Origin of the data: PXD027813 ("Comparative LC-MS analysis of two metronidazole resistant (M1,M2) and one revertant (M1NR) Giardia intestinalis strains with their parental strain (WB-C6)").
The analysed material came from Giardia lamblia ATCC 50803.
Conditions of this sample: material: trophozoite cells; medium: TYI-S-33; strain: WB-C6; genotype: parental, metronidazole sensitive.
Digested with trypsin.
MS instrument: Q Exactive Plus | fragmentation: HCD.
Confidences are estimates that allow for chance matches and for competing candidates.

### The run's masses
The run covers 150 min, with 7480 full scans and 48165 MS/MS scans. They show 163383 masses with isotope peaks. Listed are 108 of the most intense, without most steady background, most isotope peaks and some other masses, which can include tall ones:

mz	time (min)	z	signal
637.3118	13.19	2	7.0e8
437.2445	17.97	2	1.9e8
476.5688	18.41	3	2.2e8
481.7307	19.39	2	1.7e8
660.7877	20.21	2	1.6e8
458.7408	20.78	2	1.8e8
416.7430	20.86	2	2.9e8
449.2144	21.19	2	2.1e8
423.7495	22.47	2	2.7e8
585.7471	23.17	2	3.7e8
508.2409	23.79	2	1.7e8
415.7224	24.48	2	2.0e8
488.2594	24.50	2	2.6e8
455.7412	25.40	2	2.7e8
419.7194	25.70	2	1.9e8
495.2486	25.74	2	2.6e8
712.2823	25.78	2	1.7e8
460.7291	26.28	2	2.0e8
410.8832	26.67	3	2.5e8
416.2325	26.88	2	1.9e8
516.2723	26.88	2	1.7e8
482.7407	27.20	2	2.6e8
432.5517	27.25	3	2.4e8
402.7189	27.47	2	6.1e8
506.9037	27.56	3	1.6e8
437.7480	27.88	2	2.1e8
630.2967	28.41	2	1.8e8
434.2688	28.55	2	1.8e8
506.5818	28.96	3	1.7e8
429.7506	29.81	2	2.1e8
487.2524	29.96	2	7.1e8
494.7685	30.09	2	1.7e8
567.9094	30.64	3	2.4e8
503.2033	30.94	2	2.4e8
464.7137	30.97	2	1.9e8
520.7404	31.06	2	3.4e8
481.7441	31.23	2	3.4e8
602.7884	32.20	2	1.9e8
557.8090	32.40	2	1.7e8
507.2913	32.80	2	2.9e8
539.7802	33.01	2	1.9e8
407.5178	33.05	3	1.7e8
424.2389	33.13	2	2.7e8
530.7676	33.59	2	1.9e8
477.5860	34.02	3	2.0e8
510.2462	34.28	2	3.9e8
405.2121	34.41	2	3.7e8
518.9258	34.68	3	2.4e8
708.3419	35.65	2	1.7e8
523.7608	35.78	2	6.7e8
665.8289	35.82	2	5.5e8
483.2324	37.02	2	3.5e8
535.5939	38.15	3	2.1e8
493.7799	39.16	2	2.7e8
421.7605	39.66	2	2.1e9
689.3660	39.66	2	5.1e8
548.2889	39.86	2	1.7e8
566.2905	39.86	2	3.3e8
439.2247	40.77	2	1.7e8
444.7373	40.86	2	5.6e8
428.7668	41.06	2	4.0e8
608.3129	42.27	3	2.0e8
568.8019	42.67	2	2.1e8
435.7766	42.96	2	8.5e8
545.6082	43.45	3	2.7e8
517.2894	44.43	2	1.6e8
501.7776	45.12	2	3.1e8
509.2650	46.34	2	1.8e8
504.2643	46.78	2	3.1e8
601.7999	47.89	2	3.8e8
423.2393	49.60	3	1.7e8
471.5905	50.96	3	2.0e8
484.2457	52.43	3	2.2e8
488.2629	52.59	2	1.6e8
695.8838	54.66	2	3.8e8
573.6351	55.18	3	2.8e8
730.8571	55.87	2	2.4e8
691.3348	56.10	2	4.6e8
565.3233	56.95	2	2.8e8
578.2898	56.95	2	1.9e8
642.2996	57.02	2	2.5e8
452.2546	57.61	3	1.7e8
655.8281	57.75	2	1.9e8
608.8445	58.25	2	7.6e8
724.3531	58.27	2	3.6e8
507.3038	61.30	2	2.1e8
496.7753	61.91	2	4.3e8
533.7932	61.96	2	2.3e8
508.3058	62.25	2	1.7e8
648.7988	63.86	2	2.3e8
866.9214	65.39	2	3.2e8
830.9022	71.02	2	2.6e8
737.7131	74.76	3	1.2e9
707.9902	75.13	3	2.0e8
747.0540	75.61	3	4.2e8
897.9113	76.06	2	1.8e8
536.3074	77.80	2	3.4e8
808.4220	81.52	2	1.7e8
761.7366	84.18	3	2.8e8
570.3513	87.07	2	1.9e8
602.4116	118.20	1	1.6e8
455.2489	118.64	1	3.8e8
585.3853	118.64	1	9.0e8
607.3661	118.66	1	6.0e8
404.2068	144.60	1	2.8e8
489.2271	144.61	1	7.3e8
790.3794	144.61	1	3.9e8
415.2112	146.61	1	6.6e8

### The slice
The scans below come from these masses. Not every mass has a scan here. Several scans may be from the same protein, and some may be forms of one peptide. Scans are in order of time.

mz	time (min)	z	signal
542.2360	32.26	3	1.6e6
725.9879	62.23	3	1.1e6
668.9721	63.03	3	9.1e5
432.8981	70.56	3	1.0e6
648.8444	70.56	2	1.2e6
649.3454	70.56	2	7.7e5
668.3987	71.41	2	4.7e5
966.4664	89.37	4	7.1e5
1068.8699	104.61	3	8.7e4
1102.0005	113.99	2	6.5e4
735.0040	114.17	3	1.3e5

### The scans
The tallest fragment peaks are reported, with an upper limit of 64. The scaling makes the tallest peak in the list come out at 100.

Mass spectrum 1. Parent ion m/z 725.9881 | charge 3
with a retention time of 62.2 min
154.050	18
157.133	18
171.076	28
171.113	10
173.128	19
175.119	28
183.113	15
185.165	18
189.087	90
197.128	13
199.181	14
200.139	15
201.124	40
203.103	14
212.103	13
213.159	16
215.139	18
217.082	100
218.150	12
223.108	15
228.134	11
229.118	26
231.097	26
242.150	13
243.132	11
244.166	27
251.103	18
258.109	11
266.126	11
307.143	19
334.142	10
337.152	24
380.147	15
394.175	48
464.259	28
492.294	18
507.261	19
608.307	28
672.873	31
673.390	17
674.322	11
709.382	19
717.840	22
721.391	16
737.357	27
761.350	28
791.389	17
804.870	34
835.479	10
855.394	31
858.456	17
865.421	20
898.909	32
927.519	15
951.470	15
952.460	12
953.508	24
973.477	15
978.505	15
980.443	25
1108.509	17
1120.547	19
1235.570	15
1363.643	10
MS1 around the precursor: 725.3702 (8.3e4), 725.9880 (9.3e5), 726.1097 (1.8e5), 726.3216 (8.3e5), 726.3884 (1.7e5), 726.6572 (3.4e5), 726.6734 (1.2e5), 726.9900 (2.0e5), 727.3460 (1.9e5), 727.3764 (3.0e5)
Identified fragments: [(307.143, "y2 +C[Carbamidomethyl]K"), (394.175, "y3 +S"), (507.261, "y4 +I"), (608.307, "y5 +T"), (721.391, "y6 +L"), (858.456, "y7 +H"), (973.477, "y8 +D"), (1120.547, "y9 +F"), (1235.570, "y10 +D"), (1363.643, "y11 +Q"), (717.840, "y12++ +A"), (761.350, "y13++ +S"), (804.870, "y14++ +S"), (855.394, "y15++ +T"), (898.909, "y16++ +S"), (980.443, "y17++ +Y"), (217.082, "b2 +SE"), (380.147, "b3 +Y"), (189.087, "a2"), (173.128, "int(IS-CO)"), (183.113, "int(IS-H2O)"), (197.128, "int(LT-H2O)"), (201.124, "int(IS)"), (215.139, "int(LT)"), (223.108, "int(YS-CO)"), (251.103, "int(YS)")]
Peptide call: SEYSTSSAQDFDHLTISC[Carbamidomethyl]K, probability 0.99
Protein: Ankyrin repeat protein 1 (GL50803_0088369, A8BPT8)

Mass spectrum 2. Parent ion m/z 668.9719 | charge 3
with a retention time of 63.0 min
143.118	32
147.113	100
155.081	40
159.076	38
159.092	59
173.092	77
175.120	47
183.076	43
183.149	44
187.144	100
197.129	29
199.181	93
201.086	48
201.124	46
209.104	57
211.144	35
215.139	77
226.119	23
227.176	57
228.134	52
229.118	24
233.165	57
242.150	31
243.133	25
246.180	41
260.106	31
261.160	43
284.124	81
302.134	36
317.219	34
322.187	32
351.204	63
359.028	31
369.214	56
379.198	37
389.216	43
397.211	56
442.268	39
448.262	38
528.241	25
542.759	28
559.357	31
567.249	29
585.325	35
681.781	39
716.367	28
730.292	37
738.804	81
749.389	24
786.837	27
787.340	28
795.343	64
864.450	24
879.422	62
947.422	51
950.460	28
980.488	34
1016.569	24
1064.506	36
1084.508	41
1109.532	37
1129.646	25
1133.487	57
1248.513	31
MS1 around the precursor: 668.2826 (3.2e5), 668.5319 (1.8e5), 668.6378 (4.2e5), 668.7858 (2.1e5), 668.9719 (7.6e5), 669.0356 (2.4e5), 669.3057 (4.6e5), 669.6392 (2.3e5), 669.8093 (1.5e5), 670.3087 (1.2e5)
Identified fragments: [(147.113, "y1 +K"), (246.180, "y2 +V"), (317.219, "y3 +A"), (448.262, "y4 +M"), (585.325, "y5 +H"), (716.367, "y6 +M"), (947.422, "y8 +C[Carbamidomethyl]A"), (1133.487, "y10 +GE"), (567.249, "y10++"), (1248.513, "y11 +D"), (681.781, "y12++ +N"), (738.804, "y13++ +N"), (795.343, "y14++ +L"), (201.086, "b2 +EA"), (302.134, "b3 +T"), (730.292, "y13-NH3++"), (786.837, "y14-NH3++"), (183.076, "b2-H2O"), (284.124, "b3-H2O"), (397.211, "b4-H2O"), (173.092, "a2"), (442.268, "int(TLLN)"), (787.340, "y14-NH3++ 13C")]
Peptide call: EATLLNNDGEC[Carbamidomethyl]AMHMAVK as its M+1 isotope, probability 0.99
Protein: Ankyrin repeat protein 1 (GL50803_0088369, A8BPT8)

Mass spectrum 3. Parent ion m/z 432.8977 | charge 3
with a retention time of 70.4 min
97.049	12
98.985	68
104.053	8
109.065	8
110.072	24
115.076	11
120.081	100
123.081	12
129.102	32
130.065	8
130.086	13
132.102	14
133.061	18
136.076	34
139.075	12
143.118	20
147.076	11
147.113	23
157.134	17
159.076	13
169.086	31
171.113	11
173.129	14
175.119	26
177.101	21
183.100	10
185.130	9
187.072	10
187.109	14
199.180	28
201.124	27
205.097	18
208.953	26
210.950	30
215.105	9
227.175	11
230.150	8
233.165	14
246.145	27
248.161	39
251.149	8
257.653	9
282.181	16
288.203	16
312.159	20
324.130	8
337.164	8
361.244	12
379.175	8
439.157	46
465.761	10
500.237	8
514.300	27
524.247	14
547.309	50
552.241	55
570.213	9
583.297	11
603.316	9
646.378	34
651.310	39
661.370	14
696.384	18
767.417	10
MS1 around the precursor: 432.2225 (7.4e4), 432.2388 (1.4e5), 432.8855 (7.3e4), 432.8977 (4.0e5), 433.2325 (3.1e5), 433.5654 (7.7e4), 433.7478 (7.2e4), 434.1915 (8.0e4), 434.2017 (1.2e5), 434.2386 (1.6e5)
Identified fragments: [(147.113, "y1 +K"), (248.161, "y2 +T"), (361.244, "y3 +L"), (547.309, "y5 +DA"), (646.378, "y6 +V"), (187.072, "b2 +DA"), (324.130, "b3 +H"), (439.157, "b4 +D"), (552.241, "b5 +L"), (651.310, "b6 +V"), (129.102, "y1-H2O"), (130.086, "y1-NH3"), (230.150, "y2-H2O"), (159.076, "a2"), (524.247, "a5"), (110.072, "immonium H")]
Peptide call: DAHDLVVDALTK, probability 0.99
Protein: Ankyrin repeat protein 1 (GL50803_0088369, A8BPT8)

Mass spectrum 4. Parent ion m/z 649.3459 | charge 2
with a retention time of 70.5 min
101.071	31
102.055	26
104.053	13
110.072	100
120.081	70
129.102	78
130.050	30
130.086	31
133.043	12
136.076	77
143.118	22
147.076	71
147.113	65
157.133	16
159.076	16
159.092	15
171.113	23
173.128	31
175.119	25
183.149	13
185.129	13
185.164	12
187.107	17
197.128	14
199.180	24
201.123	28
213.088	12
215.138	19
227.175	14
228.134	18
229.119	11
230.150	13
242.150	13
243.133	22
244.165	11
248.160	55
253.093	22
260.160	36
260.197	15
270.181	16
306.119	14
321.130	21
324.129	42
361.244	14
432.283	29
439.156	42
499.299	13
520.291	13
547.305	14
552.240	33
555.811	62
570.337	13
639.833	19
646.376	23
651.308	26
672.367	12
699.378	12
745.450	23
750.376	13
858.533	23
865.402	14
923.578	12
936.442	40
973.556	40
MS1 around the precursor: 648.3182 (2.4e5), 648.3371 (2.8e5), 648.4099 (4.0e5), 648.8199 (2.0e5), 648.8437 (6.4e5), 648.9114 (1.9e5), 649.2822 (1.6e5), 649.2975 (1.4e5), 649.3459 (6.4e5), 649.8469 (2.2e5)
Identified fragments: [(147.113, "y1 +K"), (248.160, "y2 +T"), (361.244, "y3 +L"), (432.283, "y4 +A"), (547.305, "y5 +D"), (646.376, "y6 +V"), (745.450, "y7 +V"), (858.533, "y8 +L"), (973.556, "y9 +D"), (555.811, "y10++ +H"), (324.129, "b3 +DAH"), (439.156, "b4 +D"), (552.240, "b5 +L"), (651.308, "b6 +V"), (750.376, "b7 +V"), (865.402, "b8 +D"), (936.442, "b9 +A"), (129.102, "y1-H2O"), (130.086, "y1-NH3"), (230.150, "y2-H2O"), (306.119, "b3-H2O"), (159.076, "a2"), (639.833, "p-H2O++"), (157.133, "int(AL-CO)"), (185.129, "int(AL)"), (197.128, "int(LT-H2O)"), (201.123, "int(DL-CO)"), (215.138, "int(LT)"), (229.119, "int(DL)"), (253.093, "int(HD)"), (110.072, "immonium H")]
Peptide call: DAHDLVVDALTK as its M+1 isotope, probability 0.99
Protein: Ankyrin repeat protein 1 (GL50803_0088369, A8BPT8)

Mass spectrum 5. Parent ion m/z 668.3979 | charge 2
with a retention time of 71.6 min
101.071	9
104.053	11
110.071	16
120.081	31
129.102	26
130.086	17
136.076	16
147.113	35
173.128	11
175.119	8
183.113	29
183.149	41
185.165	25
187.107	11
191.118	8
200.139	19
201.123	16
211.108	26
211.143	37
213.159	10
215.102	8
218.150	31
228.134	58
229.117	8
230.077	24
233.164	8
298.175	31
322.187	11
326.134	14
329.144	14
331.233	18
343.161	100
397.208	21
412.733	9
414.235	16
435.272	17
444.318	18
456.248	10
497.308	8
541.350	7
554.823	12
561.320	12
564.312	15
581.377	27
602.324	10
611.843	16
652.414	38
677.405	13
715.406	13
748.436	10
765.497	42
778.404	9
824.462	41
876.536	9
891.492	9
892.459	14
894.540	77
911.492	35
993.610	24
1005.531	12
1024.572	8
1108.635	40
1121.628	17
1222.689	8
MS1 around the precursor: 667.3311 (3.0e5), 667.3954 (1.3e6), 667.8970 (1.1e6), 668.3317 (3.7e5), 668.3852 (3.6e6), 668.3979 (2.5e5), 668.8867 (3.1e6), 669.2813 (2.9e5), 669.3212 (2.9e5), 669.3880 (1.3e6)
Identified fragments: [(175.119, "y1 +R"), (541.350, "y5"), (824.462, "y8 +PAD"), (412.733, "y8++"), (911.492, "y9 +S"), (456.248, "y9++"), (1024.572, "y10 +L"), (1121.628, "y11 +P"), (561.320, "y11++"), (213.159, "b2 +VI"), (185.165, "a2")]
Peptide call: VIPLSPADVVAPR as its M+2 isotope, probability 0.85
Protein: Ankyrin repeat protein 1 (GL50803_0088369, A8BPT8)

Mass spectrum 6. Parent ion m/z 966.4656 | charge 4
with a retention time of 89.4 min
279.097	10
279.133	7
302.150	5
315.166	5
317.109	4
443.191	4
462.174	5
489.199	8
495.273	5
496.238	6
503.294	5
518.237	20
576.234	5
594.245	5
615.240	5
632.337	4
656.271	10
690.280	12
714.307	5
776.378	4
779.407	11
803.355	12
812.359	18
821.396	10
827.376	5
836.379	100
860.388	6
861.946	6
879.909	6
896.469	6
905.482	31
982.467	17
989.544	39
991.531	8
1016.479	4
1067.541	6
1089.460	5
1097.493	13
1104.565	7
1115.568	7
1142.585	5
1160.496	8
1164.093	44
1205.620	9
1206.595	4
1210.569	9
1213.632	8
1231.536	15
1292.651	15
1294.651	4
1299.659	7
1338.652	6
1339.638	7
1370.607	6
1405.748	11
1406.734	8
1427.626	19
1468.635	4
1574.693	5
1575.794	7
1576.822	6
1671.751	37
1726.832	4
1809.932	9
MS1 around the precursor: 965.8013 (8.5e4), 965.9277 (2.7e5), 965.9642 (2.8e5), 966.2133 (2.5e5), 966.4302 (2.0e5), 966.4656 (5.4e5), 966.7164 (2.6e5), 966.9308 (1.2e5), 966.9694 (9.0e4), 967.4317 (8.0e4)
Identified fragments: [(503.294, "y4"), (632.337, "y5 +E"), (779.407, "y6 +F"), (989.544, "y8 +PI"), (495.273, "y8++"), (1104.565, "y9 +D"), (1205.620, "y10 +T"), (1292.651, "y11 +S"), (1405.748, "y12 +L"), (905.482, "y16++"), (1115.568, "y20++"), (1164.093, "y21++ +P"), (1213.632, "y22++ +V"), (1299.659, "y24++ +GD"), (594.245, "b5"), (896.469, "y16-H2O++"), (1726.832, "y33-NH3++"), (489.199, "b4-H2O"), (576.234, "b5-H2O"), (690.280, "b6-H2O"), (803.355, "b7-H2O"), (279.097, "int(YD)"), (315.166, "int(SNI)"), (317.109, "int(DSN)"), (518.237, "int(PPHAD)")]
Peptide call: EVYDSNIAANDAGDVPPHADPHGILSTDPIFESIQR as its M+2 isotope, probability 0.90
Protein: Ankyrin repeat protein 1 (GL50803_0088369, A8BPT8)

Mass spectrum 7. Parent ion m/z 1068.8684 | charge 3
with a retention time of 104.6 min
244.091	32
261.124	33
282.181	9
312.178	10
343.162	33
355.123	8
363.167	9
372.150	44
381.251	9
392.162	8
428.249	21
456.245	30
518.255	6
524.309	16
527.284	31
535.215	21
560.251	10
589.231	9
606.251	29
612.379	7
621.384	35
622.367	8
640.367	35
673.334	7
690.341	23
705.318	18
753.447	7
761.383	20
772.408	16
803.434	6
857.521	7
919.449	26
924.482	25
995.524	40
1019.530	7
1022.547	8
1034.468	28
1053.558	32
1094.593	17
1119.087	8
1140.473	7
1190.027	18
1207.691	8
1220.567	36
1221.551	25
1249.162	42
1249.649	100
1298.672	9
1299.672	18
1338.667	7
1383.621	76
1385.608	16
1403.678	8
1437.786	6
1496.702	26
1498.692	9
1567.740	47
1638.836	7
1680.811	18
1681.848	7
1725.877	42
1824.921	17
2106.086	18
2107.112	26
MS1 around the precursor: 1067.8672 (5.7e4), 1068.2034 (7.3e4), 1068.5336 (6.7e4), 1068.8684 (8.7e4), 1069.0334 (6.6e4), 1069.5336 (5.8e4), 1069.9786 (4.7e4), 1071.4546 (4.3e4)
Identified fragments: [(312.178, "y2 +HR"), (621.384, "y5 +PLV"), (924.482, "y8 +SSE"), (995.524, "y9 +A"), (1094.593, "y10 +V"), (1207.691, "y11 +L"), (1638.836, "y15"), (1725.877, "y16 +S"), (1824.921, "y17 +V"), (2106.086, "y20 +PAL"), (1053.558, "y20++"), (1119.087, "y21++ +M"), (1298.672, "y24++ +VPY"), (244.091, "b2 +DQ"), (372.150, "b3 +Q"), (535.215, "b4 +Y"), (606.251, "b5 +A"), (705.318, "b6 +V"), (355.123, "b3-NH3"), (589.231, "b5-NH3"), (282.181, "int(PAL)"), (363.167, "int(QYA)"), (381.251, "int(PALV)"), (392.162, "int(PYM)"), (560.251, "int(PYMPA)"), (673.334, "int(PYMPAL)")]
Peptide call: DQQYAVPYMPALVSSDTQLVASSEPLVHR as its M+3 isotope, probability 0.99
Protein: Ankyrin repeat protein 1 (GL50803_0088369, A8BPT8)

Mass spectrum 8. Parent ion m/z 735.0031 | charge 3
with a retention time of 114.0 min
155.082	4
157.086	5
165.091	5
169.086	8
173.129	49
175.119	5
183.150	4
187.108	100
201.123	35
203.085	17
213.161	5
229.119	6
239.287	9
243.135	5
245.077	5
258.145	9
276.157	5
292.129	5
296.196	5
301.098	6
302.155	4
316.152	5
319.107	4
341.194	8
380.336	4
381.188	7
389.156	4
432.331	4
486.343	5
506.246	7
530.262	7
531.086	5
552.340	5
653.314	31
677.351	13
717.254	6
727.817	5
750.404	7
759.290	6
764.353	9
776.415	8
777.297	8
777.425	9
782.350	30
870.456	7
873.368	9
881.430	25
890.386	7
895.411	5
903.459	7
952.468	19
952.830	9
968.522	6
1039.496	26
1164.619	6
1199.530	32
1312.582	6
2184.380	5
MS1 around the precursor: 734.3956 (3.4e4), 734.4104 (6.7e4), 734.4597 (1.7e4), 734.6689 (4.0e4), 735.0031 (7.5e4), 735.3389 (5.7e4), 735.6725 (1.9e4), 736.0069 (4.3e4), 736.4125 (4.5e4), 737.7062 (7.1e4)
Identified fragments: [(276.157, "y2 +EK"), (506.246, "y4 +TE"), (653.314, "y5 +F"), (782.350, "y6 +E"), (881.430, "y7 +V"), (952.468, "y8 +A"), (1039.496, "y9 +S"), (1199.530, "y10 +C[Carbamidomethyl]"), (201.123, "b2 +TV"), (316.152, "b3 +D"), (777.297, "b7"), (890.386, "b8 +L"), (258.145, "y2-H2O"), (764.353, "y6-H2O"), (759.290, "b7-H2O"), (873.368, "b8-NH3"), (173.129, "a2"), (229.119, "int(VE)"), (245.077, "int(DE)"), (301.098, "int(C[Carbamidomethyl]SA-H2O)"), (319.107, "int(C[Carbamidomethyl]SA)")]
Peptide call: TVDEMNSLIC[Carbamidomethyl]SAVEFTEEK as its M+1 isotope, probability 0.99
Protein: Ankyrin repeat protein 1 (GL50803_0088369, A8BPT8)

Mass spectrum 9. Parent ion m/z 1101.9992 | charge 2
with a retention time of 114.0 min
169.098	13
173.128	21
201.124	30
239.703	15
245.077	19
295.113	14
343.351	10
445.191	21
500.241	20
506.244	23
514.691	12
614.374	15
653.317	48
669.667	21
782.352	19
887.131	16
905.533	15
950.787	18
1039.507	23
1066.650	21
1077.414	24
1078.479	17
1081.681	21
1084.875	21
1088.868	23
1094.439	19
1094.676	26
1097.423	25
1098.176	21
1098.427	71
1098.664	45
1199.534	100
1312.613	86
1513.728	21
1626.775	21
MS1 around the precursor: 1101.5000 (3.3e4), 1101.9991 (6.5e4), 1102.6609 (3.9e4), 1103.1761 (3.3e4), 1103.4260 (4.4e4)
Identified fragments: [(506.244, "y4"), (653.317, "y5 +F"), (782.352, "y6 +E"), (1039.507, "y9 +SAV"), (1199.534, "y10 +C[Carbamidomethyl]"), (1312.613, "y11 +I"), (1626.775, "y14 +NSL"), (201.124, "b2 +TV"), (445.191, "b4 +DE"), (173.128, "a2"), (245.077, "int(DE)")]
Peptide call: TVDEMNSLIC[Carbamidomethyl]SAVEFTEEK as its M+1 isotope, probability 0.99
Protein: Ankyrin repeat protein 1 (GL50803_0088369, A8BPT8)

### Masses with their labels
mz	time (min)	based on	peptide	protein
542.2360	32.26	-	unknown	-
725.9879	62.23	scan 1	SEYSTSSAQDFDHLTISC[Carbamidomethyl]K	Ankyrin repeat protein 1 (A8BPT8)
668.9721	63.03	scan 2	EATLLNNDGEC[Carbamidomethyl]AMHMAVK as its M+1 isotope	Ankyrin repeat protein 1 (A8BPT8)
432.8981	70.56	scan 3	DAHDLVVDALTK	Ankyrin repeat protein 1 (A8BPT8)
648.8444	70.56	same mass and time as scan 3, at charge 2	DAHDLVVDALTK	Ankyrin repeat protein 1 (A8BPT8)
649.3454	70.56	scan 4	DAHDLVVDALTK as its M+1 isotope	Ankyrin repeat protein 1 (A8BPT8)
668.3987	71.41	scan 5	VIPLSPADVVAPR as its M+2 isotope	Ankyrin repeat protein 1 (A8BPT8)
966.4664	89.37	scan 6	EVYDSNIAANDAGDVPPHADPHGILSTDPIFESIQR as its M+2 isotope	Ankyrin repeat protein 1 (A8BPT8)
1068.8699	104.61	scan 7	DQQYAVPYMPALVSSDTQLVASSEPLVHR as its M+3 isotope	Ankyrin repeat protein 1 (A8BPT8)
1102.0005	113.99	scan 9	TVDEMNSLIC[Carbamidomethyl]SAVEFTEEK as its M+1 isotope	Ankyrin repeat protein 1 (A8BPT8)
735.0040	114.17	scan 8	TVDEMNSLIC[Carbamidomethyl]SAVEFTEEK as its M+1 isotope	Ankyrin repeat protein 1 (A8BPT8)

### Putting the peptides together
- Scans 1, 2, 3, 4, 5, 6, 7, 8 and 9: 7 peptides of Ankyrin repeat protein 1 (GL50803_0088369, A8BPT8). These scans cover residues 61-78, 218-230, 318-336, 354-365, 439-457, 498-526 and 560-595 of its 843 residues.